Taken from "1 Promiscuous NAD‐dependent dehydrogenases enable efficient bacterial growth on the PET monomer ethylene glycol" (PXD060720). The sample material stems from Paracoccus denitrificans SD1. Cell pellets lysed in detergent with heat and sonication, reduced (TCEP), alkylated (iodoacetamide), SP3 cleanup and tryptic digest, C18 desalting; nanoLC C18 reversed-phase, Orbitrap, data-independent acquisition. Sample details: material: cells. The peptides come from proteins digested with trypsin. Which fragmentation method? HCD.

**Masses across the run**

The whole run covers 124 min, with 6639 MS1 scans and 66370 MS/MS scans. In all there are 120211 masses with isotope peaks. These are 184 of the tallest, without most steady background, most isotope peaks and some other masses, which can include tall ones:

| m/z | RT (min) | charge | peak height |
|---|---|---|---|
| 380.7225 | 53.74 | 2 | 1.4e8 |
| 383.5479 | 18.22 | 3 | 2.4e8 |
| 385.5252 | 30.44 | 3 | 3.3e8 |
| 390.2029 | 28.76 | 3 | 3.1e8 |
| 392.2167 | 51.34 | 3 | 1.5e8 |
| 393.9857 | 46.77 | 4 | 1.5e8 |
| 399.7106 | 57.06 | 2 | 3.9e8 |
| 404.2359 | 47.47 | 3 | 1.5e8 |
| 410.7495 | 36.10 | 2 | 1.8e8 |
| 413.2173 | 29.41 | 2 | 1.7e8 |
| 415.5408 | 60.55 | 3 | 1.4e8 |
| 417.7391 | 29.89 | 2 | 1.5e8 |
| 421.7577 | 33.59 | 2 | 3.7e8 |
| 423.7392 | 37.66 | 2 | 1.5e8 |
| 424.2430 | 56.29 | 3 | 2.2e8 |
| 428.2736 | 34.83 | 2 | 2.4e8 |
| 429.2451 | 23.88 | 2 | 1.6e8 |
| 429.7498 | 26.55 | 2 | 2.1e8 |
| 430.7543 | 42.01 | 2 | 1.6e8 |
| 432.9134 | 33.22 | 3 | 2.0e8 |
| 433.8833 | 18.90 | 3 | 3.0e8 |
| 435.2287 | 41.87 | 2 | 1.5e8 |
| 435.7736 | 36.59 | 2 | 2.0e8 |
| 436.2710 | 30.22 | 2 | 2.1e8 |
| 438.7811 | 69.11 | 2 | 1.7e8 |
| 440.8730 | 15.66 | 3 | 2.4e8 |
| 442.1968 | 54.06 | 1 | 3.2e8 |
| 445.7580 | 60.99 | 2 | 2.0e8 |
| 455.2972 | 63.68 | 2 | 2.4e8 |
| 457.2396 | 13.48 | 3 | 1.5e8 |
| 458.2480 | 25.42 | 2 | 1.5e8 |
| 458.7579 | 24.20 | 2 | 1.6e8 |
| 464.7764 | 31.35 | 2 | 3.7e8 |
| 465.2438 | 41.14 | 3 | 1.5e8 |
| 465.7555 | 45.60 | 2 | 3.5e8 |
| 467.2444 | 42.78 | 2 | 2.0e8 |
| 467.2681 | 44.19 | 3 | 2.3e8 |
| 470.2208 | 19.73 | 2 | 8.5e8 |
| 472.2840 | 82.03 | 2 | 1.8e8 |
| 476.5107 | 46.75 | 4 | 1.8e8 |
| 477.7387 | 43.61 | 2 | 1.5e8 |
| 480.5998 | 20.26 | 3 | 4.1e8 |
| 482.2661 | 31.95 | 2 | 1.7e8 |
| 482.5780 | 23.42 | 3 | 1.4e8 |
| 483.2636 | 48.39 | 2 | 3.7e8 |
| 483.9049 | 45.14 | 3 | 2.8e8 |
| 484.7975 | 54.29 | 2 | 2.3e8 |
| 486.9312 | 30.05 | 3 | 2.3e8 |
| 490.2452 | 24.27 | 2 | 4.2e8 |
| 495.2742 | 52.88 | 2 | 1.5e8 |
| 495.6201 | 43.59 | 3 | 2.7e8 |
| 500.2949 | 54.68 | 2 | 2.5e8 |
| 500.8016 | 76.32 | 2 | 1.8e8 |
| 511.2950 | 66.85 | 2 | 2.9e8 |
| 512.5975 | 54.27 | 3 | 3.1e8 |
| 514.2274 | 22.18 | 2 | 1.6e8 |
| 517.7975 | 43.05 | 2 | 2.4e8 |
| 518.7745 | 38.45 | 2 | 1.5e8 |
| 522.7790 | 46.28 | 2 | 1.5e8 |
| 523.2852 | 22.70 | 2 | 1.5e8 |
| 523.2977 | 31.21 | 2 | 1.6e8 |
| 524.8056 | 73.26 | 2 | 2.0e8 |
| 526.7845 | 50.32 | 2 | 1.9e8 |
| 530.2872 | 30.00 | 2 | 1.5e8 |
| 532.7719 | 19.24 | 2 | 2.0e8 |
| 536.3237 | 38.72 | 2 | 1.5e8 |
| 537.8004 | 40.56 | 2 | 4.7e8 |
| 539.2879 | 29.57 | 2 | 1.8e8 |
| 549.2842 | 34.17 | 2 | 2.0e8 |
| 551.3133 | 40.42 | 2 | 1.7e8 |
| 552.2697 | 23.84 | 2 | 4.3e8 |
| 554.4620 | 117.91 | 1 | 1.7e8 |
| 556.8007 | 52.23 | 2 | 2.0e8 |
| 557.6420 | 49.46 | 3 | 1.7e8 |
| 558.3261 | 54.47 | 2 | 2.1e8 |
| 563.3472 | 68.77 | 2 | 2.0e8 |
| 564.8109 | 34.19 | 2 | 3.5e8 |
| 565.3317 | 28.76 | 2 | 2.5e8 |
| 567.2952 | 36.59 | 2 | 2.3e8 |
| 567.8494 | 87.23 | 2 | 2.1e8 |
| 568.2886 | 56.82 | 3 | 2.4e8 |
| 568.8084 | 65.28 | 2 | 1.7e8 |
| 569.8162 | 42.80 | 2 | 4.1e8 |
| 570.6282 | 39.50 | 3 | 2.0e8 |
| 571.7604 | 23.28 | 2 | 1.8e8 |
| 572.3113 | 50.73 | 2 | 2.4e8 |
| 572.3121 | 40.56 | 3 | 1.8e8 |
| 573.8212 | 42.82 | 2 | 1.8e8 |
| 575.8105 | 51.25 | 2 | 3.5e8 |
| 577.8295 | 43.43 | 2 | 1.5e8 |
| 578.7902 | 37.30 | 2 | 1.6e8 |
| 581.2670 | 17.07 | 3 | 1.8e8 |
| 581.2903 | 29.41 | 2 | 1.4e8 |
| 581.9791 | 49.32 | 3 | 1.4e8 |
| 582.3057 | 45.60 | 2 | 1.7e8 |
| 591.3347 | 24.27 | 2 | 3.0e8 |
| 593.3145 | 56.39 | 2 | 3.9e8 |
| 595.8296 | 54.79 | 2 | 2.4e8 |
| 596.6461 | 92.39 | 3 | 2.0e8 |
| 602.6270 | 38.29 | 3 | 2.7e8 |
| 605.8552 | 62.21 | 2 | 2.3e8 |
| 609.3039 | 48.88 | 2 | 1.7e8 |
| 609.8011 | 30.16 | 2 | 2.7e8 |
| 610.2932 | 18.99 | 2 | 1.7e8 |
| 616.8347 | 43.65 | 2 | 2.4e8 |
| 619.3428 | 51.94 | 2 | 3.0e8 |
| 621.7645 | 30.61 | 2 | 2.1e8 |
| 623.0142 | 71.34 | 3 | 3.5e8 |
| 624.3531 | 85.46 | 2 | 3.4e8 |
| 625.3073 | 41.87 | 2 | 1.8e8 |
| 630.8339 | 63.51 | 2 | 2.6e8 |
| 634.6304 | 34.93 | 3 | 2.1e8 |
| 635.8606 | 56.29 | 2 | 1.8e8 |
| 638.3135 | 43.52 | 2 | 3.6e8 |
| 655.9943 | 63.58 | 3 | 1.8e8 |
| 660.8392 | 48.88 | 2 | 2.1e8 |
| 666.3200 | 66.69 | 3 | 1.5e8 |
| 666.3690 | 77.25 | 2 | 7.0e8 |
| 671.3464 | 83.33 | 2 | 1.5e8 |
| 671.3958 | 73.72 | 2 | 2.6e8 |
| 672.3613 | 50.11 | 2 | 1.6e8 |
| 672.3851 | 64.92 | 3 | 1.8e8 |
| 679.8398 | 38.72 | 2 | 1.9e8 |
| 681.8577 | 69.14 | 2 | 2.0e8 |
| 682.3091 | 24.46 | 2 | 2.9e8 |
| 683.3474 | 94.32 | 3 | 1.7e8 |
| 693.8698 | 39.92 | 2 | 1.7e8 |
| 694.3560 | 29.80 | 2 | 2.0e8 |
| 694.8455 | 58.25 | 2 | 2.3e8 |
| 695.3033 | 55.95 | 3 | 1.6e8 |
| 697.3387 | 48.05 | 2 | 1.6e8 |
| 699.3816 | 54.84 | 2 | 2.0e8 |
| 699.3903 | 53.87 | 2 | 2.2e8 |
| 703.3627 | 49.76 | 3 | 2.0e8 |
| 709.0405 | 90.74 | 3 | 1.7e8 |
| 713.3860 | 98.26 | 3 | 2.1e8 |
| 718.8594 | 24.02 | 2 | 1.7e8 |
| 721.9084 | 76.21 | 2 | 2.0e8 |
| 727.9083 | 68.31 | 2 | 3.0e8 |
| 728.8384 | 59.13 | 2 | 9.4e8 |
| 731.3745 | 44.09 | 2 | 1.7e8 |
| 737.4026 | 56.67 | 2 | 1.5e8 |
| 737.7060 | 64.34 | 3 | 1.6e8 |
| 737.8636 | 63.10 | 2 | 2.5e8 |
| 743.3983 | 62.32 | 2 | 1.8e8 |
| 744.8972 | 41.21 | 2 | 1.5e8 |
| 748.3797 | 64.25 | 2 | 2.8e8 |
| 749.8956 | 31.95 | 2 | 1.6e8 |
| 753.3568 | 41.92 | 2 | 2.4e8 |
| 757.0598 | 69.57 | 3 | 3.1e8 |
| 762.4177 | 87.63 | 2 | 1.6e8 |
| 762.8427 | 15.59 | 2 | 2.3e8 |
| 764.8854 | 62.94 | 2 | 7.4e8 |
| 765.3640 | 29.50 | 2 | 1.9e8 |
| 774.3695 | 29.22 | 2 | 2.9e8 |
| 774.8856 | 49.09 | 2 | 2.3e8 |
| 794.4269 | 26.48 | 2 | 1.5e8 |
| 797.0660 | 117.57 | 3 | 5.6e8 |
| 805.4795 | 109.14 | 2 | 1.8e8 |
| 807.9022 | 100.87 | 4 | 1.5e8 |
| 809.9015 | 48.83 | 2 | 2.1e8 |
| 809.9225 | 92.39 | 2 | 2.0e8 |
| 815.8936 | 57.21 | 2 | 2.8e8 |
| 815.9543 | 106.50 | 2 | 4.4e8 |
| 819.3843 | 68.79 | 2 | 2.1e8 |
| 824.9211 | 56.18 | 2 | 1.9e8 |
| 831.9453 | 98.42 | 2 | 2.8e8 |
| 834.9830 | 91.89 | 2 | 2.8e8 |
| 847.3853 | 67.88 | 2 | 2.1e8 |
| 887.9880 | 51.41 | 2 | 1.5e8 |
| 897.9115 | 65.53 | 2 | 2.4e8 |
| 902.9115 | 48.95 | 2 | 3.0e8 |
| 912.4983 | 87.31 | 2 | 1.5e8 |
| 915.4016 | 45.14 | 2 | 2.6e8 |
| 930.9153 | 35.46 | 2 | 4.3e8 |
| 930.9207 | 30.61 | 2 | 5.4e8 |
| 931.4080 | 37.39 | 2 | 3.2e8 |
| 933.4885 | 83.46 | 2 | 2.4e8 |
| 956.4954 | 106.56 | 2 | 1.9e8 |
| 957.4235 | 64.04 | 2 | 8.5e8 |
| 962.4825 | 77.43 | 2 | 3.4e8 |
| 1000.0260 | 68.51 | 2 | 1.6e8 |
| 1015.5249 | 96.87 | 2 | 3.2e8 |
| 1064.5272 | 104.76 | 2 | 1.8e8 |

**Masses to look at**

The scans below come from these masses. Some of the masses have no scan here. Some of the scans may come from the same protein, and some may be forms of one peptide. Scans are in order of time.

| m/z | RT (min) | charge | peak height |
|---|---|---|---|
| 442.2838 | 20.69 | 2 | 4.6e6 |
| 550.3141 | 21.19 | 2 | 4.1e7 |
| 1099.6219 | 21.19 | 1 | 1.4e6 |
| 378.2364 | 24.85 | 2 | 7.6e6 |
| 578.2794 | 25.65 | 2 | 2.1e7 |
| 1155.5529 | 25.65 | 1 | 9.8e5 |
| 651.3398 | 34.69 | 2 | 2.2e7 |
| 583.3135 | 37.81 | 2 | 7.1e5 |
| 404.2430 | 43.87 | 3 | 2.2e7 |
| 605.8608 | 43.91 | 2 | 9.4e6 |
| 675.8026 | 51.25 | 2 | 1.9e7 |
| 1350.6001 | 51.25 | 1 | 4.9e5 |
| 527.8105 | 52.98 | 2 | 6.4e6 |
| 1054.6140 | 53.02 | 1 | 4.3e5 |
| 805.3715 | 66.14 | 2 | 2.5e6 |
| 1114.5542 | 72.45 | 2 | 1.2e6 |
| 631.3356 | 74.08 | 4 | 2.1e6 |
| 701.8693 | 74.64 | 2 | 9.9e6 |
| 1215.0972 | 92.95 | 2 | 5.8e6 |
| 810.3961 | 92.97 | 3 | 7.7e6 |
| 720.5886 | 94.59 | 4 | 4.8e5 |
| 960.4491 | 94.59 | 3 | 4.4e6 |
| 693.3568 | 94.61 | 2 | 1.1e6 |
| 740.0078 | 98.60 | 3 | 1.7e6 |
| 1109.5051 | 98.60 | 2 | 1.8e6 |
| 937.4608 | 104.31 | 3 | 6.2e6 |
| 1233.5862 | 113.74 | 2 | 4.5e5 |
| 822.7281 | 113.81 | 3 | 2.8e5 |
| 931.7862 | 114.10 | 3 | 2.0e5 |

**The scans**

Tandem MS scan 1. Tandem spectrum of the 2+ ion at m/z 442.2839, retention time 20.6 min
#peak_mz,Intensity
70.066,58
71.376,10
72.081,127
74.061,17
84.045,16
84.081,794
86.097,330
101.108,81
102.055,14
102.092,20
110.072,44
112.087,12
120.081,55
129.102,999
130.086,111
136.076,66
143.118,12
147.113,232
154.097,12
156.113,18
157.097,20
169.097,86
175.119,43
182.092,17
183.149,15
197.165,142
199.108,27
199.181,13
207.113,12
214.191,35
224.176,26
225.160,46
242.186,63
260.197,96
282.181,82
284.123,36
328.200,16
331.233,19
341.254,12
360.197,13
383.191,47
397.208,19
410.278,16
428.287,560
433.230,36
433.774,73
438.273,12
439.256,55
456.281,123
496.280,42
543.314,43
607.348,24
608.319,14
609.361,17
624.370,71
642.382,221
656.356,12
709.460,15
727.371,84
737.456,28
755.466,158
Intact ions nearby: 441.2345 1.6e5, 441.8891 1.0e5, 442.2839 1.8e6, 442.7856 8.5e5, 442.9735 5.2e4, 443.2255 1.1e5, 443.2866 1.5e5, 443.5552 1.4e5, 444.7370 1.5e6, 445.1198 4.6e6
Fragment matches:
ion	m/z
imm. P	70.07
imm. V	72.08
imm. K-NH3	84.08
imm. L/I	86.10
a1	101.11
y1-H2O	129.10
y1-NH3	130.09
y1	147.11
int PA	169.10
a2	214.19
b2-H2O	224.18
b2-NH3	225.16
b2	242.19
y2	260.20
int PAI	282.18
int DPA	284.12
y3	331.23
b3	341.25
int VDPA	383.19
int DPAI	397.21
y4-H2O	410.28
y4	428.29
precursor-NH3^2+	433.77
b4-H2O	438.27
b4-NH3	439.26
b4	456.28
y5	543.31
b6-NH3	607.35
b6	624.37
y6	642.38
a7	709.46
b7	737.46
y7	755.47
Best hit: KIVDPAIK (confidence 99%)
Protein: Aspartate-semialdehyde dehydrogenase (asd, A1B5R5)

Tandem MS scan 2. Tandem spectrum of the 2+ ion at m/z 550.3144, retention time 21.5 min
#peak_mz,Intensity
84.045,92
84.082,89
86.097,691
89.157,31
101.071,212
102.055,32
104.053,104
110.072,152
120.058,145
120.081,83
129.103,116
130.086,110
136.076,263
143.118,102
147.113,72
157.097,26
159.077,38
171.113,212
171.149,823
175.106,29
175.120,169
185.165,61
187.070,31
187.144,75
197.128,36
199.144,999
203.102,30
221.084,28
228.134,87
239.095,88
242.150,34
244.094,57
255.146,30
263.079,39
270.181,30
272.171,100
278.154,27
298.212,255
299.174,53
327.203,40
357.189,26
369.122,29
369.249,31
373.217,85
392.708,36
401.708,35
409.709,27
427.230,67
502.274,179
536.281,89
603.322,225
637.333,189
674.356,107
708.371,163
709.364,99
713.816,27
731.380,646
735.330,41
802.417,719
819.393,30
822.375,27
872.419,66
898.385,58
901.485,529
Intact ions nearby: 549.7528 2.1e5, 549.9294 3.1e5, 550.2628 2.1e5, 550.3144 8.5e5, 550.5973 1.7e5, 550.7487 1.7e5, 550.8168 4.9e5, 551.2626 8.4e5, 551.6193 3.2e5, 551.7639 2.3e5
Fragment matches:
ion	m/z
int VG-CO	129.10
int VA-CO	143.12
int VG	157.10
int TG	159.08
int VA	171.11
a2	171.15
y1	175.12
b2	199.14
int VAG	228.13
int VVA	270.18
b3	298.21
int VAGA	299.17
int VVAG	327.20
y8-H2O^2+	357.19
b4	369.25
y9-H2O^2+	392.71
y9^2+	401.71
y5	502.27
y6	603.32
y7	674.36
y8	731.38
y9	802.42
y10	901.49
Best hit: VVVAGATGNVGR (confidence 99%)
Protein: Aspartate-semialdehyde dehydrogenase (asd, A1B5R5)

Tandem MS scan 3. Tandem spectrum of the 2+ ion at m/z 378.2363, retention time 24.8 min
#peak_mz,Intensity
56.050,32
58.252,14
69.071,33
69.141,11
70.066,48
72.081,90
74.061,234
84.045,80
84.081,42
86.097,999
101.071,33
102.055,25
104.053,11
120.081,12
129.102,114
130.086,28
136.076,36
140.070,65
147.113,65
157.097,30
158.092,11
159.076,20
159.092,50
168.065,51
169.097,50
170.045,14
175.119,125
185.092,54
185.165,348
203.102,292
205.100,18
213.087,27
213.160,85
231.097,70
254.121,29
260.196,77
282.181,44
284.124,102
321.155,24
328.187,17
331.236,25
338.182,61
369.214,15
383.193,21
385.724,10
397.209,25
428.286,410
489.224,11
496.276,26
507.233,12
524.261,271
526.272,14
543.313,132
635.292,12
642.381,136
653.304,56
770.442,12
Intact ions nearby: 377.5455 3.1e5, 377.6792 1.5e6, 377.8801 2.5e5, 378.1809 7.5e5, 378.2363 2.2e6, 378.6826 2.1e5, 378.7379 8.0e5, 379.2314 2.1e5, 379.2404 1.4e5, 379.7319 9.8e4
Relative to scan 1, the neutral mass is about 128.10 Da lighter. Shared peaks include scan 1's y1, y2, y3, y4, y5 and y6. Moved by the same mass: scan 1's b3 to 213.16 (b2 here), b4 to 328.19 (b3 here), b6 to 496.28 (b5 here).
Fragment matches:
ion	m/z
imm. P	70.07
imm. V	72.08
imm. K-NH3	84.08
imm. L/I	86.10
y1-H2O	129.10
y1-NH3	130.09
y1	147.11
int PA	169.10
int DP-CO	185.09
a2	185.17
int DP	213.09
b2	213.16
y2	260.20
int PAI	282.18
int DPA	284.12
b3	328.19
y3	331.24
int VDPA	383.19
int DPAI	397.21
y4	428.29
b5	496.28
y5	543.31
y6	642.38
Best hit: IVDPAIK (confidence 99%)
Protein: Aspartate-semialdehyde dehydrogenase (asd, A1B5R5)

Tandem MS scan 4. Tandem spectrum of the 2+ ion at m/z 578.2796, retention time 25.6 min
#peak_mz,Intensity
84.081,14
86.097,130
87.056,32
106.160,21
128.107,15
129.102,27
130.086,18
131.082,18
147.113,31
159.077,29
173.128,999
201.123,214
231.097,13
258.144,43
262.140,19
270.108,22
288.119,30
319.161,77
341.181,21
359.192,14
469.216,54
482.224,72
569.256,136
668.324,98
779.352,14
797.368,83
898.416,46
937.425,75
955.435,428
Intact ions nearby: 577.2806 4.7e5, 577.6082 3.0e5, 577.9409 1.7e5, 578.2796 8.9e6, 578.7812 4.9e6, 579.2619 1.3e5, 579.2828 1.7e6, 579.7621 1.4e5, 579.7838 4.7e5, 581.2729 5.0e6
Fragment matches:
ion	m/z
imm. K-NH3	84.08
imm. L/I	86.10
y1-H2O	129.10
y1-NH3	130.09
int GT-CO	131.08
y1	147.11
int GT	159.08
a2	173.13
b2	201.12
int TE	231.10
b3	258.14
y2	262.14
int GTE-H2O	270.11
int GTE	288.12
y3	319.16
b4-H2O	341.18
b4	359.19
y9-H2O^2+	469.22
y4	482.22
y5	569.26
y6	668.32
y7-H2O	779.35
y7	797.37
y8	898.42
y9-H2O	937.43
y9	955.44
Best hit: SLGTEVSYGDK (confidence 99%)
Protein: Aspartate-semialdehyde dehydrogenase (asd, A1B5R5)

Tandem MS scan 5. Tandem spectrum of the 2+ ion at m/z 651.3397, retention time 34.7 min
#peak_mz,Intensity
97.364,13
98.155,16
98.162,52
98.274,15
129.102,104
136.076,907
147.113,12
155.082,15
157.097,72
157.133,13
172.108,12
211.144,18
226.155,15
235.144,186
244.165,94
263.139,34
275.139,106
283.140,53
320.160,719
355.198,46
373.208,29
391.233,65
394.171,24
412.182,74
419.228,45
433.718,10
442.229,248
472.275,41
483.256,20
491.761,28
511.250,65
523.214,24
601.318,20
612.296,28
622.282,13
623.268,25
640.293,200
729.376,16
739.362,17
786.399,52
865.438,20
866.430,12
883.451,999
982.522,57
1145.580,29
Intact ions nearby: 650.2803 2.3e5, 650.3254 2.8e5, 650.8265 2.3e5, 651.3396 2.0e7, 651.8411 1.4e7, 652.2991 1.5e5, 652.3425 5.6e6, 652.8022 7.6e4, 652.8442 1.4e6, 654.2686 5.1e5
Fragment matches:
ion	m/z
a2	129.10
imm. Y	136.08
y1	147.11
int PG	155.08
b2	157.10
y2-H2O	226.16
int VY-CO	235.14
y2	244.17
int VY	263.14
int PGQ	283.14
b3	320.16
y3-H2O	355.20
y3	373.21
a4	391.23
int PGQE	412.18
b4	419.23
y8-NH3^2+	433.72
y8^2+	442.23
y4	472.28
y9^2+	491.76
int PGQEV	511.25
y5	601.32
int PGQEVE	640.29
y6	729.38
y7	786.40
y8-H2O	865.44
y8-NH3	866.43
y8	883.45
y9	982.52
y10	1145.58
Best hit: GVYVPGQEVEPK (confidence 99%)
Protein: Aspartate-semialdehyde dehydrogenase (asd, A1B5R5)

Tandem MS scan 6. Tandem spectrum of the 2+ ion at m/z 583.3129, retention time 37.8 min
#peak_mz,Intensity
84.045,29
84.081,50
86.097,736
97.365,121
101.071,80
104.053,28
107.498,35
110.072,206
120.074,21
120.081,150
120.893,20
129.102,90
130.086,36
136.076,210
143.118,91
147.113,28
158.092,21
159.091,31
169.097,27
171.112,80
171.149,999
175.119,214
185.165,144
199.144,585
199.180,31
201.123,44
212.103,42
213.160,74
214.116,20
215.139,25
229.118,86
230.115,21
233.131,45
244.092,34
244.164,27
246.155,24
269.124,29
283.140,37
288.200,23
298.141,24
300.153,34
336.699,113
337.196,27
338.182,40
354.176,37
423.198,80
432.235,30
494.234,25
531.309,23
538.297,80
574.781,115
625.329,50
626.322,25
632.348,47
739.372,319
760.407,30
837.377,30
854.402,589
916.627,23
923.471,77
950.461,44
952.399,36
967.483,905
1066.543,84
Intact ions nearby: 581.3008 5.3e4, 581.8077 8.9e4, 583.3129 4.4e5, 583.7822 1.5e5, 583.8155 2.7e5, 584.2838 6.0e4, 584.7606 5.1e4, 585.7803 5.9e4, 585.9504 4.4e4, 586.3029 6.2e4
Fragment matches:
ion	m/z
imm. L/I	86.10
imm. Y	136.08
y1-NH3	158.09
a2	171.15
y1	175.12
int VI-CO	185.17
b2	199.14
int SL	201.12
int VI	213.16
int ID	229.12
y2	338.18
y4	538.30
y5	625.33
y6	739.37
y7-NH3	837.38
y7	854.40
y8-NH3	950.46
y8	967.48
y9	1066.54
Best hit: VVIDNSSLYR (confidence 99%)
Protein: Aspartate-semialdehyde dehydrogenase (asd, A1B5R5)

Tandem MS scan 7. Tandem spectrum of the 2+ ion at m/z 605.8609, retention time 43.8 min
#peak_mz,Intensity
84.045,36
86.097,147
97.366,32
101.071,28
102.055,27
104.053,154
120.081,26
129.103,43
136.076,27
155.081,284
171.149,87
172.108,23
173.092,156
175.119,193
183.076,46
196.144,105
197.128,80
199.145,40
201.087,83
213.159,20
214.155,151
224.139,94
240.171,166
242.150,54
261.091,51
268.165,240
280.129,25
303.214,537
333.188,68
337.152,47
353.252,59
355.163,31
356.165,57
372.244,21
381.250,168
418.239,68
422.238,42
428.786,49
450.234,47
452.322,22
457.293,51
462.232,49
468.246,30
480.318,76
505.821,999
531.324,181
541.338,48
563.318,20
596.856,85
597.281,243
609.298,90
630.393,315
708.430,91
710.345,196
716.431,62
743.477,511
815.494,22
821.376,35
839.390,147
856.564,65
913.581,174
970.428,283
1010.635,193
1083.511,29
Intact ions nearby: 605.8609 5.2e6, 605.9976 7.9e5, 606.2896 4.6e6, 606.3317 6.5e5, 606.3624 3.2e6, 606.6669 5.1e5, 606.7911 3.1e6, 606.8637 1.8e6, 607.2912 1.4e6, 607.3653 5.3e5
Fragment matches:
ion	m/z
imm. E-H2O	84.05
imm. L/I	86.10
a1	102.06
int PG	155.08
a2	173.09
y1	175.12
b2-H2O	183.08
b2	201.09
int LV	213.16
int PGI	268.17
b3-H2O	280.13
y2	303.21
b4-H2O	337.15
b4	355.16
y6^2+	372.24
int PGIL	381.25
y3	418.24
y7^2+	428.79
b5-H2O	450.23
y8^2+	457.29
b5	468.25
int PGILV	480.32
y9^2+	505.82
y4	531.32
y10^2+	541.34
b6-H2O	563.32
precursor-H2O^2+	596.86
y5	630.39
y6	743.48
y7	856.56
y8	913.58
y9	1010.64
Best hit: EAPGILVIDKR (confidence 99%)
Protein: Aspartate-semialdehyde dehydrogenase (asd, A1B5R5)
Likely interfering peptide: QLMETFESAR (2+), giving b2 242.15, y3 333.19, y4 462.23, y5 609.30, y6 710.35, y7 839.39, y8 970.43, y9 1083.51

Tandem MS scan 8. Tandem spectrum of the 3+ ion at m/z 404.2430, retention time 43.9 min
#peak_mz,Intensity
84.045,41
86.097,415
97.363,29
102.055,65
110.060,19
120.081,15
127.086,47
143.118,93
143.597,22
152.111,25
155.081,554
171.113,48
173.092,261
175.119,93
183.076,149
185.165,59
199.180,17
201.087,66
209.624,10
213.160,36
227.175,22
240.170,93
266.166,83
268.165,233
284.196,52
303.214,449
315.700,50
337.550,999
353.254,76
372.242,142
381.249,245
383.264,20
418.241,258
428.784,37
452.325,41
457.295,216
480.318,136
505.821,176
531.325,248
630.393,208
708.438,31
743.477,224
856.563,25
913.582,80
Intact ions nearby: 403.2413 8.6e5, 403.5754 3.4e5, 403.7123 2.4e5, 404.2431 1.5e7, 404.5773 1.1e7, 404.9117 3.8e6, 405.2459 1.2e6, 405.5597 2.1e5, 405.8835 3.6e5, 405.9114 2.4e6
Same neutral mass as scan 7, at another charge and at about the same time. Recurring here: that scan's y5, y6, y6^2+, y7, y7^2+, y8, y8^2+ and y9^2+.
Fragment matches:
ion	m/z
imm. E-H2O	84.05
imm. L/I	86.10
a1	102.06
int PG-CO	127.09
int GI-CO	143.12
y2-NH3^2+	143.60
y2^2+	152.11
int PG	155.08
int GI	171.11
a2	173.09
y1	175.12
b2-H2O	183.08
int LV-CO	185.17
int IL-CO	199.18
b2	201.09
y3^2+	209.62
int LV	213.16
int IL	227.18
y4^2+	266.17
int PGI	268.17
int GIL	284.20
y2	303.21
y5^2+	315.70
y9^3+	337.55
y6^2+	372.24
int PGIL	381.25
int GILV	383.26
y3	418.24
y7^2+	428.78
y8^2+	457.30
int PGILV	480.32
y9^2+	505.82
y4	531.33
y5	630.39
y6	743.48
y7	856.56
y8	913.58
Best hit: EAPGILVIDKR (confidence 99%)
Protein: Aspartate-semialdehyde dehydrogenase (asd, A1B5R5)

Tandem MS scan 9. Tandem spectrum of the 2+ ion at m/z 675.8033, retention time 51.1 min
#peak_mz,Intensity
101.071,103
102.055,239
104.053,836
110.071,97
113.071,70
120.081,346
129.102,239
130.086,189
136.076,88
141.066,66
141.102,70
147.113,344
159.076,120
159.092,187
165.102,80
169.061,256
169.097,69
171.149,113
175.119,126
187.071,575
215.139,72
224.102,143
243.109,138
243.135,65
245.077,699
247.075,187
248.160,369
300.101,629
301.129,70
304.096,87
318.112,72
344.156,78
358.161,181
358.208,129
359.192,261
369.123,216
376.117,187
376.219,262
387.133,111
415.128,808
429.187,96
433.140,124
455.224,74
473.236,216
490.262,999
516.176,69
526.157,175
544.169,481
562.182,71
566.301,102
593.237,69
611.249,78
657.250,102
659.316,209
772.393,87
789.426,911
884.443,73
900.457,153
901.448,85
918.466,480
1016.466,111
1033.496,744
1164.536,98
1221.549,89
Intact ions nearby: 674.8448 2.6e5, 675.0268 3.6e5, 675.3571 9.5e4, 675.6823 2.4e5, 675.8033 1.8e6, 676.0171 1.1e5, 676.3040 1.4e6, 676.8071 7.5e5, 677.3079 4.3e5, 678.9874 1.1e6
Fragment matches:
ion	m/z
imm. Q	101.07
a1	102.06
imm. M	104.05
y1-H2O	129.10
y1-NH3	130.09
y1	147.11
a2	159.08
imm. W	159.09
b2-H2O	169.06
b2	187.07
int EL-CO	215.14
int NQ	243.11
int EL	243.14
int DE	245.08
int MD	247.08
y2	248.16
b3-H2O	300.10
int WN	301.13
int GMD	304.10
b3	318.11
int NQT	344.16
int DEL	358.16
y3-H2O	358.21
y3-NH3	359.19
int MDE	376.12
y3	376.22
b4-H2O	415.13
int WNQ	429.19
b4	433.14
y4-NH3	473.24
y4	490.26
b5-H2O	544.17
b5	562.18
b6-H2O	657.25
y5-NH3	659.32
y6-NH3	772.39
y6	789.43
y7-H2O	900.46
y7-NH3	901.45
y7	918.47
y8-NH3	1016.47
y8	1033.50
y9	1164.54
y10	1221.55
Best hit: EGMDELWNQTK (confidence 99%)
Protein: Aspartate-semialdehyde dehydrogenase (asd, A1B5R5)

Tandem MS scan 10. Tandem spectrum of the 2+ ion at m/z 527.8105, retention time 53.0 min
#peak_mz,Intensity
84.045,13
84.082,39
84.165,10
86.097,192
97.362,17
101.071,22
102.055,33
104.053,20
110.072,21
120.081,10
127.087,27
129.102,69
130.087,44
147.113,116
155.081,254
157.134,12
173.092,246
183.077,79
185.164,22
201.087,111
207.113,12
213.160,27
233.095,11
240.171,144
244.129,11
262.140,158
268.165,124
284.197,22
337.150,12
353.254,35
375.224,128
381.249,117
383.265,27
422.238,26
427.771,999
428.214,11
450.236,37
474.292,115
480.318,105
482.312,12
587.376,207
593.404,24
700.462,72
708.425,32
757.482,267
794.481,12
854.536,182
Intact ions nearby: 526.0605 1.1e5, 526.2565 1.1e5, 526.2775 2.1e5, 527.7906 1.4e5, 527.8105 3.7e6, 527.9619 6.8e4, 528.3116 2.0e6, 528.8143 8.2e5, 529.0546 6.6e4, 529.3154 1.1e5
Against scan 8, the neutral mass is about 156.10 Da lighter. The peaks in common include that scan's b2. Shifted by that mass: scan 8's y2 to 147.11 (y1 here), y3 to 262.14 (y2 here), y4 to 375.22 (y3 here), y5 to 474.29 (y4 here), y6 to 587.38 (y5 here).
Fragment matches:
ion	m/z
imm. E-H2O	84.05
imm. K-NH3	84.08
imm. L/I	86.10
a1	102.06
int PG-CO	127.09
y1-H2O	129.10
y1-NH3	130.09
y1	147.11
int PG	155.08
a2	173.09
b2-H2O	183.08
int LV-CO	185.16
b2	201.09
int LV	213.16
y2-H2O	244.13
y2	262.14
int PGI	268.17
int GIL	284.20
b4-H2O	337.15
y3	375.22
int PGIL	381.25
int GILV	383.27
y8^2+	427.77
b5-H2O	450.24
y4	474.29
int PGILV	480.32
y5	587.38
int PGILVI	593.40
y6	700.46
y7	757.48
y8	854.54
Best hit: EAPGILVIDK (confidence 99%)
Protein: Aspartate-semialdehyde dehydrogenase (asd, A1B5R5)

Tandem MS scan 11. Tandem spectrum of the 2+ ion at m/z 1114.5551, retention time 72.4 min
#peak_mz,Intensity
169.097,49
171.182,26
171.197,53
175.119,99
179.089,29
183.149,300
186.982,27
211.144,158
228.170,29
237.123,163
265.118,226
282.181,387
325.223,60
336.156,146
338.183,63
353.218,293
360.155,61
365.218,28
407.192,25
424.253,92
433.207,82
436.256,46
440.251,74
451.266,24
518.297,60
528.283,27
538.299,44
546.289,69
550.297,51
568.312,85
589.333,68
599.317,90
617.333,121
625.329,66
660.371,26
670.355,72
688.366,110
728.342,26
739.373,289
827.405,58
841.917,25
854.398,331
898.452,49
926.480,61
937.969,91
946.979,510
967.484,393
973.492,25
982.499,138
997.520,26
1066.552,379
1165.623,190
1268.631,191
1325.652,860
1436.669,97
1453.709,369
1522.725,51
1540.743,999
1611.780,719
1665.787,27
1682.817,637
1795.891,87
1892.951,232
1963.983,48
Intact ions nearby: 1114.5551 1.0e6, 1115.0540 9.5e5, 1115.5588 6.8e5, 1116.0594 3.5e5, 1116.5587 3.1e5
Relative to scan 6, this peptide measures about 1062.48 Da heavier. The peaks in common include that scan's y1, y2, y4, y5, y6, y7, y8 and y9.
Fragment matches:
ion	m/z
int AP	169.10
y1	175.12
int PI-CO	183.15
int PI	211.14
a2	237.12
b2	265.12
int API	282.18
b3	336.16
y2	338.18
int APIA	353.22
b4	433.21
int PIAAS	440.25
y3	451.27
a5	518.30
b5-H2O	528.28
y4	538.30
b5	546.29
int PIAASQ	568.31
a6	589.33
b6-H2O	599.32
b6	617.33
y5	625.33
a7	660.37
b7-H2O	670.36
b7	688.37
y6	739.37
y16^2+	841.92
y7	854.40
y17^2+	898.45
y18-H2O^2+	937.97
y18^2+	946.98
y8	967.48
y19-H2O^2+	973.49
y19^2+	982.50
y9	1066.55
y10	1165.62
y11	1268.63
y12	1325.65
y13	1453.71
y14-H2O	1522.73
y14	1540.74
y15	1611.78
y16-NH3	1665.79
y16	1682.82
y17	1795.89
y18	1892.95
y19	1963.98
Best hit: TYAPIAASQGCVVIDNSSLYR (confidence 90%)
Protein: Aspartate-semialdehyde dehydrogenase (asd, A1B5R5)

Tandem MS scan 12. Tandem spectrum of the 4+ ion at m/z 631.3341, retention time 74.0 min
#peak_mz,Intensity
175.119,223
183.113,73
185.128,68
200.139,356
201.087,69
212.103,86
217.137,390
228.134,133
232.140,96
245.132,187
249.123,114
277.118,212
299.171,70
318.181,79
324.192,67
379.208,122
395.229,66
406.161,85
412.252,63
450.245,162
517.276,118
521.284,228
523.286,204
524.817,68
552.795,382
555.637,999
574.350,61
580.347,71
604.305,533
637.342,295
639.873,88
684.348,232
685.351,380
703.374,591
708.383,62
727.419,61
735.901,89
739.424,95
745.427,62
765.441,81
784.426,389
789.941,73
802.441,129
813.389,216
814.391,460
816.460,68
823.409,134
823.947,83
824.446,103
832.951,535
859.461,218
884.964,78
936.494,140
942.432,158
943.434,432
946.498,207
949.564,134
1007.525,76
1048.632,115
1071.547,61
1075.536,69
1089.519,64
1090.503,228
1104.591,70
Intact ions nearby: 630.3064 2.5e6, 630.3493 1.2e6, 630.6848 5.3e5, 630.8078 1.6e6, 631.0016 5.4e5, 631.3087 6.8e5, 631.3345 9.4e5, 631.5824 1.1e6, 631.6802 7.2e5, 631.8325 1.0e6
Fragment matches:
ion	m/z
y1	175.12
a2	217.14
b2	245.13
y9^2+	524.82
y10^2+	574.35
y5	637.34
y11^2+	639.87
y13^2+	739.42
y6	765.44
y14^2+	789.94
y15-H2O^2+	824.45
y16^2+	884.96
y8	949.56
y9	1048.63
Best hit: MIIANPNCSTAQMVVALKPLHDR (confidence 90%)
Protein: Aspartate-semialdehyde dehydrogenase (asd, A1B5R5)

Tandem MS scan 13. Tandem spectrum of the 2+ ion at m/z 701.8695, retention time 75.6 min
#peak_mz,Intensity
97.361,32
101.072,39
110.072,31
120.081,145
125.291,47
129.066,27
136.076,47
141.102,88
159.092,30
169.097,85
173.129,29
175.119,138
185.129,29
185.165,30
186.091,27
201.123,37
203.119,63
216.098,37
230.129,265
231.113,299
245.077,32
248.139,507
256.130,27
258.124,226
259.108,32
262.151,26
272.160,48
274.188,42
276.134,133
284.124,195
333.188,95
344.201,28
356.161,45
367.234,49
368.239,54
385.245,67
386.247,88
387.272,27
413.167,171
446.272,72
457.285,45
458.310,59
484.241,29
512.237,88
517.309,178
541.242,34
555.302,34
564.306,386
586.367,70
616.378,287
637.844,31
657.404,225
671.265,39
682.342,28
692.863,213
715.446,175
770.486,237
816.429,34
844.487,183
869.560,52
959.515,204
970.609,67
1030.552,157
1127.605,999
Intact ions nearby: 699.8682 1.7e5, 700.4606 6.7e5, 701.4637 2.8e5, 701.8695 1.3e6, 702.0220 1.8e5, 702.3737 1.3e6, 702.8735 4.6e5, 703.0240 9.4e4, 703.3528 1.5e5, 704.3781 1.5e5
Fragment matches:
ion	m/z
a1	101.07
imm. F	120.08
int PA-CO	141.10
int PA	169.10
y1	175.12
int AL	185.13
int DE	245.08
a2	248.14
b2-H2O	258.12
b2-NH3	259.11
y2	262.15
int LAS	272.16
b2	276.13
int PAD	284.12
y3	333.19
b3-NH3	356.16
int PADE	413.17
y4	446.27
int PADEV	512.24
y5	517.31
b5-H2O	541.24
y11-H2O^2+	555.30
y11^2+	564.31
y6	616.38
y12^2+	637.84
b6-NH3	671.27
precursor-H2O^2+	692.86
y7	715.45
y8	844.49
y9	959.52
y10	1030.55
y11	1127.61
Best hit: QFPADEVVALASR (confidence 99%)
Protein: Aspartate-semialdehyde dehydrogenase (asd, A1B5R5)
Likely interfering peptide: TNDEAGDGTTTATVLAQAIVR (3+), giving b2 216.10, y2 274.19, y3 387.27, y4 458.31, y5 586.37, y6 657.40, y7 770.49, y8 869.56, y9 970.61

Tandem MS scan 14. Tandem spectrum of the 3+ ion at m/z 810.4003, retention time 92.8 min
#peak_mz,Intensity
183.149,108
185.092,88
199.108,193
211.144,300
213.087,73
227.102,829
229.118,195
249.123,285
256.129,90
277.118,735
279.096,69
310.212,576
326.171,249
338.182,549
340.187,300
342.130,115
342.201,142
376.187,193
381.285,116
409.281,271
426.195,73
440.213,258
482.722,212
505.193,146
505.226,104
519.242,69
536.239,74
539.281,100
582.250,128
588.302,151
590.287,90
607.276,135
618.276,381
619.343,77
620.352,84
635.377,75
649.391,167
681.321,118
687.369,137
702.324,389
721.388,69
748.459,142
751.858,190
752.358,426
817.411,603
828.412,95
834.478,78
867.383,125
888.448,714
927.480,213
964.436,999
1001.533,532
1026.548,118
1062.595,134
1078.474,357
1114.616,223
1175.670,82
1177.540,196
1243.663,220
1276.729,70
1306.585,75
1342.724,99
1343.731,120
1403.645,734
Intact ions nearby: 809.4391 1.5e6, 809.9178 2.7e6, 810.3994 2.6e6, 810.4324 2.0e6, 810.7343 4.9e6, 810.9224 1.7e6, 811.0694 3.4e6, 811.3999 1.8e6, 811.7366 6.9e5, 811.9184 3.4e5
Fragment matches:
ion	m/z
b2	279.10
int PLV	310.21
int VPE	326.17
y2	338.18
int PEI	340.19
int DPE	342.13
int PLVV	409.28
int VNPD	426.20
int PEVN	440.21
y8^2+	482.72
b4	505.19
y4	582.25
b5	618.28
int PLVVPE	635.38
int PEIPLV	649.39
y5	681.32
y12^2+	702.32
y13^2+	751.86
y6	752.36
b7	828.41
y7	867.38
b8	927.48
y8	964.44
b9	1026.55
y9	1078.47
y10	1177.54
y11	1306.59
y12	1403.65
Best hit: YDPEIPLVVPEVNPDAVEDYR (confidence 99%)
Protein: Aspartate-semialdehyde dehydrogenase (asd, A1B5R5)
Likely interfering peptide: FEVELIAPIAMEEK (2+), giving b2 277.12, b3 376.19, b4 505.23, y4 536.24, y5 607.28, y7 817.41, y8 888.45, y9 1001.53, y10 1114.62, y11 1243.66, y12 1342.72

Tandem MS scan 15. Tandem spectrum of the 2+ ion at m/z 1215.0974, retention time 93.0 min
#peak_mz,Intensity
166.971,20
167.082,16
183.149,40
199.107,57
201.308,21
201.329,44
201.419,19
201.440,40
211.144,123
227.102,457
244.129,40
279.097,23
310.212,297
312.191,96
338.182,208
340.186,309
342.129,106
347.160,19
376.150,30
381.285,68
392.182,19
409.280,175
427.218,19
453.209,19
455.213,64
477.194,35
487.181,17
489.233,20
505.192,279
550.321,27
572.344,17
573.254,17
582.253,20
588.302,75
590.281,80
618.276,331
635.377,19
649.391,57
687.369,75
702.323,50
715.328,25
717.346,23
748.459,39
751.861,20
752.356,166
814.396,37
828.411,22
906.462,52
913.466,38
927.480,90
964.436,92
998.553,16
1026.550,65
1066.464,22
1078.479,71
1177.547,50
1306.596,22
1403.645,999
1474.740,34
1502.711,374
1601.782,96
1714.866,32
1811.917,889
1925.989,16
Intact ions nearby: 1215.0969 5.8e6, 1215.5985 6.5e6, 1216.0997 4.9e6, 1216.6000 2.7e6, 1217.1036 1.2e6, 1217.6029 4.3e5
The same neutral mass as scan 14, at another charge and at about the same time. The peaks in common include scan 14's y6, y8, y9, y10, y11, y12, y12^2+ and y13^2+.
Fragment matches:
ion	m/z
int IP-CO	183.15
int PE-CO	199.11
int IP	211.14
int PE	227.10
b2	279.10
int PLV	310.21
y2	338.18
int PEI	340.19
int DPE	342.13
b3	376.15
int PLVV	409.28
y3	453.21
int DPEI	455.21
a4	477.19
b4-H2O	487.18
b4	505.19
int PEIPL	550.32
y4	582.25
a5	590.28
b5	618.28
int PLVVPE	635.38
int PEIPLV	649.39
y12^2+	702.32
b6	715.33
y13^2+	751.86
y6	752.36
b7	828.41
y16^2+	906.46
b8	927.48
y8	964.44
a9	998.55
b9	1026.55
y9	1078.48
y10	1177.55
y11	1306.60
y12	1403.65
y13	1502.71
y14	1601.78
y15	1714.87
y16	1811.92
Best hit: YDPEIPLVVPEVNPDAVEDYR (confidence 99%)
Protein: Aspartate-semialdehyde dehydrogenase (asd, A1B5R5)

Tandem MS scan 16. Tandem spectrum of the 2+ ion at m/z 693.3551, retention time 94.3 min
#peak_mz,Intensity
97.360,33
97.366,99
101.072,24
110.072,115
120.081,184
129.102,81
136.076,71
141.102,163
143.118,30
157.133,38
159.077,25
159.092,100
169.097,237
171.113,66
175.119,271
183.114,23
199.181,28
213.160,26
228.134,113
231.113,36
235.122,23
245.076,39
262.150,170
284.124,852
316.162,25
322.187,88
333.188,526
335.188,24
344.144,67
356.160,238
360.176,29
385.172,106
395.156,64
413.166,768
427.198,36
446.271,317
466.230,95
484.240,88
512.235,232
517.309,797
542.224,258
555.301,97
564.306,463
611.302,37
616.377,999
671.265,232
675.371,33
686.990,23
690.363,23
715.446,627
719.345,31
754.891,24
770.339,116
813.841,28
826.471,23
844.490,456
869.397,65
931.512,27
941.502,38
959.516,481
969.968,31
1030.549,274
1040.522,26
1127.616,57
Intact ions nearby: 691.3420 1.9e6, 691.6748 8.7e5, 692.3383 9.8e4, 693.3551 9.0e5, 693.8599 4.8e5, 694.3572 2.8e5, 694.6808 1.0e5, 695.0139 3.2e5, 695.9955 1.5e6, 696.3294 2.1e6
Compared with scan 13, the neutral mass is about 17.03 Da lighter. Shared peaks include that scan's y4, y5, y6, y7, y8, y9, y10 and y11^2+.
Fragment matches:
ion	m/z
imm. Q	101.07
imm. F	120.08
int PA-CO	141.10
int VA-CO	143.12
int AS	159.08
int PA	169.10
int VA	171.11
y1	175.12
a2	231.11
int DE	245.08
y2	262.15
int PAD	284.12
y3-NH3	316.16
y3	333.19
int DEV	344.14
b3	356.16
int PADE	413.17
b4	427.20
y4	446.27
int PADEV	512.24
y5	517.31
b5	542.22
y11-H2O^2+	555.30
y11^2+	564.31
int PADEVV	611.30
y6	616.38
b6	671.27
y7	715.45
b7	770.34
y8-H2O	826.47
y8	844.49
b8	869.40
y9-H2O	941.50
y9	959.52
y10	1030.55
Best hit: [Gln->pyro-Glu]-QFPADEVVALASR (confidence 99%)
Protein: Aspartate-semialdehyde dehydrogenase (asd, A1B5R5)

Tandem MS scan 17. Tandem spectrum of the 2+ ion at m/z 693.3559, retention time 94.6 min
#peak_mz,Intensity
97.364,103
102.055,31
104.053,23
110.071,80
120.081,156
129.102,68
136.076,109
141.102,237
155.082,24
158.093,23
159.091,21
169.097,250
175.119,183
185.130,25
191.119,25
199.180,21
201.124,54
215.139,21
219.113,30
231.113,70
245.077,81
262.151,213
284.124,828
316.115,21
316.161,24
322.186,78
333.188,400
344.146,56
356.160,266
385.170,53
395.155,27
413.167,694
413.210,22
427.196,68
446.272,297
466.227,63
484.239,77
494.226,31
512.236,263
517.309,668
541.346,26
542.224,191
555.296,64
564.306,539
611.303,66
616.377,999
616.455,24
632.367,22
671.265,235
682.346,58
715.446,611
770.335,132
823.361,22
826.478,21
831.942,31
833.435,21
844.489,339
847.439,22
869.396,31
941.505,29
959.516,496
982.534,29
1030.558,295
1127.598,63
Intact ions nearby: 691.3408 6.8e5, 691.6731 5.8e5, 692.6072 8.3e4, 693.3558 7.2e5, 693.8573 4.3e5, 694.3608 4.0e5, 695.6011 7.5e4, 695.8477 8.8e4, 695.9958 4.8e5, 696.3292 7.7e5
The same precursor as scan 16 and at about the same time. The peaks in common include that scan's y4, y5, y6, y7, y8, y9, y10 and y11^2+.
Fragment matches:
ion	m/z
imm. E	102.06
imm. F	120.08
int PA-CO	141.10
y1-NH3	158.09
int PA	169.10
y1	175.12
int AL	185.13
a2	231.11
int DE	245.08
y2	262.15
int PAD	284.12
int ADE	316.12
y3-NH3	316.16
y3	333.19
int DEV	344.15
b3	356.16
int PADE	413.17
b4	427.20
y4	446.27
int PADEV	512.24
y5	517.31
b5	542.22
y11-H2O^2+	555.30
y11^2+	564.31
int PADEVV	611.30
y6	616.38
b6	671.27
y7	715.45
b7	770.34
y8-H2O	826.48
y8	844.49
b8	869.40
y9-H2O	941.51
y9	959.52
y10	1030.56
y11	1127.60
Best hit: [Gln->pyro-Glu]-QFPADEVVALASR (confidence 99%)
Protein: Aspartate-semialdehyde dehydrogenase (asd, A1B5R5)

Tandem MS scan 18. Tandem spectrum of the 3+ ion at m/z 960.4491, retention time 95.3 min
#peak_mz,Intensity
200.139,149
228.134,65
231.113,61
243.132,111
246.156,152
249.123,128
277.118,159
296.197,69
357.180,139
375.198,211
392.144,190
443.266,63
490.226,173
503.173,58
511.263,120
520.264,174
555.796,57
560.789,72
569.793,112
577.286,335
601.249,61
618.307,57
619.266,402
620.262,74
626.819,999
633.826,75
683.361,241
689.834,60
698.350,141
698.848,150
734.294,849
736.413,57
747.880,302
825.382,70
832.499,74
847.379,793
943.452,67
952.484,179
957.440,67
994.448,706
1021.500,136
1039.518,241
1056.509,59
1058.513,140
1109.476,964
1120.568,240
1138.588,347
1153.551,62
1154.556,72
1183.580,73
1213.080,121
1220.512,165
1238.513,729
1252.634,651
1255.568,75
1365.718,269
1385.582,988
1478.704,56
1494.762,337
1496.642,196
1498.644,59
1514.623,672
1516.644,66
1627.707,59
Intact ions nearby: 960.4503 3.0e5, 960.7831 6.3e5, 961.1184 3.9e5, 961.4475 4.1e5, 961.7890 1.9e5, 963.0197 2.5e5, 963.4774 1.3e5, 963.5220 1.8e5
Fragment matches:
ion	m/z
int NI-CO	200.14
int NI	228.13
int IE	243.13
y2	246.16
int EF-CO	249.12
int EF	277.12
b3	296.20
int NIE	357.18
y3	375.20
int FED	392.14
b4	443.27
y4	490.23
b10-H2O^2+	511.26
b10^2+	520.26
b11-H2O^2+	560.79
b11^2+	569.79
y5-H2O	601.25
b12-NH3^2+	618.31
y5	619.27
b12^2+	626.82
b13^2+	683.36
y6	734.29
b7	736.41
b14^2+	747.88
y7	847.38
b17^2+	943.45
b9	952.48
y8	994.45
b10-H2O	1021.50
b10	1039.52
y9	1109.48
b11-H2O	1120.57
b11	1138.59
y10-H2O	1220.51
y10	1238.51
b12	1252.63
b13	1365.72
y11	1385.58
b14	1494.76
y12	1514.62
y13	1627.71
Best hit: VPVFVGHSESVNIEFEDFLDEDEAR (confidence 99%)
Protein: Aspartate-semialdehyde dehydrogenase (asd, A1B5R5)

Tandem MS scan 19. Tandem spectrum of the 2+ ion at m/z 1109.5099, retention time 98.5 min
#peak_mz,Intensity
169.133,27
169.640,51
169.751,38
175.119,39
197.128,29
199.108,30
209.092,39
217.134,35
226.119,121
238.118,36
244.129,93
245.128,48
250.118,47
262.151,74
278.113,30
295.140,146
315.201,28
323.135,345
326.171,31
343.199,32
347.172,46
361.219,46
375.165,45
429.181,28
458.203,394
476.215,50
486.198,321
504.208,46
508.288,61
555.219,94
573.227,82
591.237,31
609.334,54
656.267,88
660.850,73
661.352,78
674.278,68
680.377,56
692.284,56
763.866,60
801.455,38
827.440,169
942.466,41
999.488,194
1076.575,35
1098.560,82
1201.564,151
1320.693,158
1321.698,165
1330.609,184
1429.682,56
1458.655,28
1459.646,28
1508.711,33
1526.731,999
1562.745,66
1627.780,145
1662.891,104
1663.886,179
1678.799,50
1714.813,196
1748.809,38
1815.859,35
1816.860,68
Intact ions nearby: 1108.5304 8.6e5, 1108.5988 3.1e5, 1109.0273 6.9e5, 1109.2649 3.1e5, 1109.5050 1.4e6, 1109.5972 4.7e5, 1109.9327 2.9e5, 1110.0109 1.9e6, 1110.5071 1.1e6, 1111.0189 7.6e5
Fragment matches:
ion	m/z
int PV-CO	169.13
y1	175.12
int PV	197.13
a2	199.11
b2-H2O	209.09
y2-NH3	245.13
y2	262.15
int GGY	278.11
b4-H2O	323.14
int PVE	326.17
y3	361.22
int PGGY	375.17
int PVEC	429.18
a5	476.22
b5-H2O	486.20
b5	504.21
y4	508.29
b6-H2O	573.23
b6	591.24
y5	609.33
b7-H2O	674.28
y6	680.38
b7	692.28
y14^2+	763.87
y7	827.44
y8	942.47
y9	999.49
y10	1098.56
y11	1201.56
y12	1330.61
y13	1429.68
y14-H2O	1508.71
y14	1526.73
y15	1627.78
y16	1714.81
Best hit: EPGGYSTPVECVGDFATFVSR (confidence 90%)
Protein: Aspartate-semialdehyde dehydrogenase (asd, A1B5R5)

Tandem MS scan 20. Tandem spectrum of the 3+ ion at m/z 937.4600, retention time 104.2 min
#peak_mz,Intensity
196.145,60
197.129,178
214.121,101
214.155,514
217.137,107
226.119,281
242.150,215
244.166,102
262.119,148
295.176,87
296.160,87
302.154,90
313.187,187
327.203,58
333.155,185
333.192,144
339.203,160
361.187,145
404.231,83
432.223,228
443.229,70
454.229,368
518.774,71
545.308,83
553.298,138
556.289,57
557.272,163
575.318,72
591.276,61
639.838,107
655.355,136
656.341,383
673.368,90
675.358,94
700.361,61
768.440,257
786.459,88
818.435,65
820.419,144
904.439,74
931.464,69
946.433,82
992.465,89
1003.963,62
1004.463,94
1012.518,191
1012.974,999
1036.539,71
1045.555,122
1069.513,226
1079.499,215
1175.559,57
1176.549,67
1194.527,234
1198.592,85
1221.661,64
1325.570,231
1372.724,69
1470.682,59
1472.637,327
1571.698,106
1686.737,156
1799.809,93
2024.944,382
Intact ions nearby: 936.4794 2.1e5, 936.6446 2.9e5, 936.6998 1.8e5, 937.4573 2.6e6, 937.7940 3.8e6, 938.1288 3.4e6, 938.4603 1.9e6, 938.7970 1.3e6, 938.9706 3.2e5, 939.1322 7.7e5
Fragment matches:
ion	m/z
int NV	214.12
a2	214.16
int PQ	226.12
b2	242.15
int FN	262.12
b3-H2O	295.18
b3-NH3	296.16
b3	313.19
int NVI	327.20
int AFN	333.16
y2	333.19
int IPQ	339.20
int FNV	361.19
int AFNV	432.22
b4-NH3	443.23
int PQID	454.23
int PQIDV	553.30
b5-H2O	556.29
b5-NH3	557.27
y4	591.28
b6-H2O	655.36
b6-NH3	656.34
b6	673.37
b7-H2O	768.44
b7	786.46
y6	820.42
precursor-H2O^3+	931.46
y8	992.47
y17-H2O^2+	1003.96
y17-NH3^2+	1004.46
y17^2+	1012.97
y18^2+	1069.51
y9	1079.50
y10	1194.53
b11-H2O	1221.66
y11	1325.57
y12	1472.64
y13	1571.70
y14	1686.74
y15	1799.81
y17	2024.94
Best hit: QIAFNVIPQIDVFMDSGDTKEEWK (confidence 99%)
Protein: Aspartate-semialdehyde dehydrogenase (asd, A1B5R5)

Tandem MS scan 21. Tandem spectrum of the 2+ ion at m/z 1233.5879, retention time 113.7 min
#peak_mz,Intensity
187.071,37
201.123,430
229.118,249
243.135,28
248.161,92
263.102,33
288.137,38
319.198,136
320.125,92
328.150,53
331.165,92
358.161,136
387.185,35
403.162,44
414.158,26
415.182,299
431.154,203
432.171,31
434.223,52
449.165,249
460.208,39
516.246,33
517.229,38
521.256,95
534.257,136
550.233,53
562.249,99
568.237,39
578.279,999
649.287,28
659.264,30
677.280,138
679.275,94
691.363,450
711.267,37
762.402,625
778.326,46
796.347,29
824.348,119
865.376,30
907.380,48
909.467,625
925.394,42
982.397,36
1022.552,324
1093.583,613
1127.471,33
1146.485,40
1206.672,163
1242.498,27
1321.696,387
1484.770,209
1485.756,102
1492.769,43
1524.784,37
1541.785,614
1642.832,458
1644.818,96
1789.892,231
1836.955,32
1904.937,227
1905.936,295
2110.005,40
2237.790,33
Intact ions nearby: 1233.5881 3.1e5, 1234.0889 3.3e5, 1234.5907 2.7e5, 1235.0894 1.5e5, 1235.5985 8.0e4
Fragment matches:
ion	m/z
int EG	187.07
a2	201.12
b2	229.12
int IE	243.14
y2	248.16
int FD	263.10
y3	319.20
int GFD	320.13
b3	358.16
a4	387.19
b4	415.18
y4	434.22
int EGFD	449.17
y5	521.26
a5	534.26
b5	562.25
y6	578.28
a6	649.29
b6-H2O	659.26
b6	677.28
y7	691.36
y8	762.40
a7	796.35
b7	824.35
b8-H2O	907.38
y9	909.47
b8	925.39
y10	1022.55
y11	1093.58
b10-H2O	1127.47
y12	1206.67
b11-H2O	1242.50
y13	1321.70
y14	1484.77
y15	1541.79
y16	1642.83
y17	1789.89
y18	1904.94
y18 isotope	1905.94
Best hit: DIEGFDFTGYDIALFAIGSDATK (confidence 99%)
Protein: Aspartate-semialdehyde dehydrogenase (asd, A1B5R5)

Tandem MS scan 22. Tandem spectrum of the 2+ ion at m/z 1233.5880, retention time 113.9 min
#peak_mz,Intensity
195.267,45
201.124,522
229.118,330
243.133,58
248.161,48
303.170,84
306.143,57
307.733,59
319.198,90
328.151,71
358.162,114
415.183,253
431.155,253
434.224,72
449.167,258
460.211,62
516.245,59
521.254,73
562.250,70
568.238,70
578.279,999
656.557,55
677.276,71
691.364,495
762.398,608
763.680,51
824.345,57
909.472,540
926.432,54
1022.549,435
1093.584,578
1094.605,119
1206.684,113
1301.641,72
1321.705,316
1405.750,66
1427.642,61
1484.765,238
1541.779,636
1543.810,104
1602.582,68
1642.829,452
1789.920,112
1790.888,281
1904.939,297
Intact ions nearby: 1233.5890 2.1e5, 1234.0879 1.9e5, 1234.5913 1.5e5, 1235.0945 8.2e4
The same precursor as scan 21 and at about the same time. The peaks in common include scan 21's y11, y12, y13, y14, y15, y16, y17 and y18.
Fragment matches:
ion	m/z
a2	201.12
b2	229.12
int IE	243.13
y2	248.16
int FTG	306.14
y3	319.20
b3	358.16
b4	415.18
y4	434.22
int EGFD	449.17
y5	521.25
b5	562.25
y6	578.28
b6	677.28
y7	691.36
y8	762.40
b7	824.35
y9	909.47
y10	1022.55
y11	1093.58
y12	1206.68
y13	1321.71
y14	1484.77
y15	1541.78
y16	1642.83
y17	1789.92
y18	1904.94
Best hit: DIEGFDFTGYDIALFAIGSDATK (confidence 99%)
Protein: Aspartate-semialdehyde dehydrogenase (asd, A1B5R5)

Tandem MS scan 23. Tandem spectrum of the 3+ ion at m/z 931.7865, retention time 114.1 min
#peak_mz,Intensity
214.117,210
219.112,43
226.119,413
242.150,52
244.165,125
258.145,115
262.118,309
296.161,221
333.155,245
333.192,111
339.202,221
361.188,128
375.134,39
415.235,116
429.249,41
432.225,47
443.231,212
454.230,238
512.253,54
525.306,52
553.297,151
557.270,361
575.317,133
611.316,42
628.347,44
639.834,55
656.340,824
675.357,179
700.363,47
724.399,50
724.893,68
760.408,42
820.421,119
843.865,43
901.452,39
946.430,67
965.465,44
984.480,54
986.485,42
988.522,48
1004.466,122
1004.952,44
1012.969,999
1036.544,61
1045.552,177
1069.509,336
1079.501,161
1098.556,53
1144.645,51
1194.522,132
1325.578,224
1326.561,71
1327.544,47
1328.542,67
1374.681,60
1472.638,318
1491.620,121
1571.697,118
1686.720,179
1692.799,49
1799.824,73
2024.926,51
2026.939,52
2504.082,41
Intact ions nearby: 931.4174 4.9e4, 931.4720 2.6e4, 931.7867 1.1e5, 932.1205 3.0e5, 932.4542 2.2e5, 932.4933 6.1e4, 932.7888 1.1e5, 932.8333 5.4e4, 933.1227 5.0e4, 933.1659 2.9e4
Against scan 20, the neutral mass is about 17.02 Da lighter. Recurring here: scan 20's y11, y12, y13, y14, y15, y17, y17^2+ and y18^2+. Moved by the same mass: that scan's b3 to 296.16, b6 to 656.34.
Fragment matches:
ion	m/z
int NV	214.12
int AF	219.11
int PQ	226.12
int QI	242.15
int KE	258.15
int FN	262.12
b3	296.16
int AFN	333.16
y2	333.19
int IPQ	339.20
int FNV	361.19
a4	415.24
int AFNV	432.23
b4	443.23
int PQID	454.23
int PQIDV	553.30
b5	557.27
a6	628.35
b6	656.34
int PQIDVF	700.36
y6	820.42
y14^2+	843.87
y17-NH3^2+	1004.47
y17^2+	1012.97
y18^2+	1069.51
y9	1079.50
y10	1194.52
y11	1325.58
y12	1472.64
y13	1571.70
y14	1686.72
y15	1799.82
y17	2024.93
Best hit: [Gln->pyro-Glu]-QIAFNVIPQIDVFMDSGDTKEEWK (confidence 99%)
Protein: Aspartate-semialdehyde dehydrogenase (asd, A1B5R5)

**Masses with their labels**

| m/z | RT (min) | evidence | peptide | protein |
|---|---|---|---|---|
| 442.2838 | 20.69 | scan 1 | KIVDPAIK | asd |
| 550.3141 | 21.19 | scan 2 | VVVAGATGNVGR | asd |
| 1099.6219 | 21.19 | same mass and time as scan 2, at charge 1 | VVVAGATGNVGR | asd |
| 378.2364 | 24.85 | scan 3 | IVDPAIK | asd |
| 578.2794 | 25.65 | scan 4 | SLGTEVSYGDK | asd |
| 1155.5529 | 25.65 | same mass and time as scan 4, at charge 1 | SLGTEVSYGDK | asd |
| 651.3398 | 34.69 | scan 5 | GVYVPGQEVEPK | asd |
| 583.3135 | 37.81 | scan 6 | VVIDNSSLYR | asd |
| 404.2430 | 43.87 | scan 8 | EAPGILVIDKR | asd |
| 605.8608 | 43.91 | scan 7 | EAPGILVIDKR | asd |
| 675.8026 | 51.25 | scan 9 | EGMDELWNQTK | asd |
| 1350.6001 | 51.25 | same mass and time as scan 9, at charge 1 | EGMDELWNQTK | asd |
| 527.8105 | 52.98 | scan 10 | EAPGILVIDK | asd |
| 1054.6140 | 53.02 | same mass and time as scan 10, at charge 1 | EAPGILVIDK | asd |
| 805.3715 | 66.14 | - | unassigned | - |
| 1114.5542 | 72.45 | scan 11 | TYAPIAASQGCVVIDNSSLYR | asd |
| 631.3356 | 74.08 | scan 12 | MIIANPNCSTAQMVVALKPLHDR | asd |
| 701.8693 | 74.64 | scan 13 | QFPADEVVALASR | asd |
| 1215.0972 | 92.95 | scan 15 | YDPEIPLVVPEVNPDAVEDYR | asd |
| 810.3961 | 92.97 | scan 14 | YDPEIPLVVPEVNPDAVEDYR | asd |
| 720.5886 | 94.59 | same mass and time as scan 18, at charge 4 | VPVFVGHSESVNIEFEDFLDEDEAR | asd |
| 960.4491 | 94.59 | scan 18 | VPVFVGHSESVNIEFEDFLDEDEAR | asd |
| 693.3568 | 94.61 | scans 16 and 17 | [Gln->pyro-Glu]-QFPADEVVALASR | asd |
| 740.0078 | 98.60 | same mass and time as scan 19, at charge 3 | EPGGYSTPVECVGDFATFVSR | asd |
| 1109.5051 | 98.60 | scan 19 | EPGGYSTPVECVGDFATFVSR | asd |
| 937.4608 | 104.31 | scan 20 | QIAFNVIPQIDVFMDSGDTKEEWK | asd |
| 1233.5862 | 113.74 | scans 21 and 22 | DIEGFDFTGYDIALFAIGSDATK | asd |
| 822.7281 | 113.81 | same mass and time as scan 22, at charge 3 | DIEGFDFTGYDIALFAIGSDATK | asd |
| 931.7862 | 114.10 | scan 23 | [Gln->pyro-Glu]-QIAFNVIPQIDVFMDSGDTKEEWK | asd |

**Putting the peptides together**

- Scans 1, 2, 3, 4, 5, 6, 7, 8, 9, 10, 11, 12, 13, 14, 15, 16, 17, 18, 19, 20, 21, 22 and 23: 17 peptides of Aspartate-semialdehyde dehydrogenase (asd, A1B5R5). These scans cover residues 5-16, 26-38, 40-50, 56-120, 123-145, 165-187, 192-215, 222-229, 237-261 and 266-297 of its 340 residues.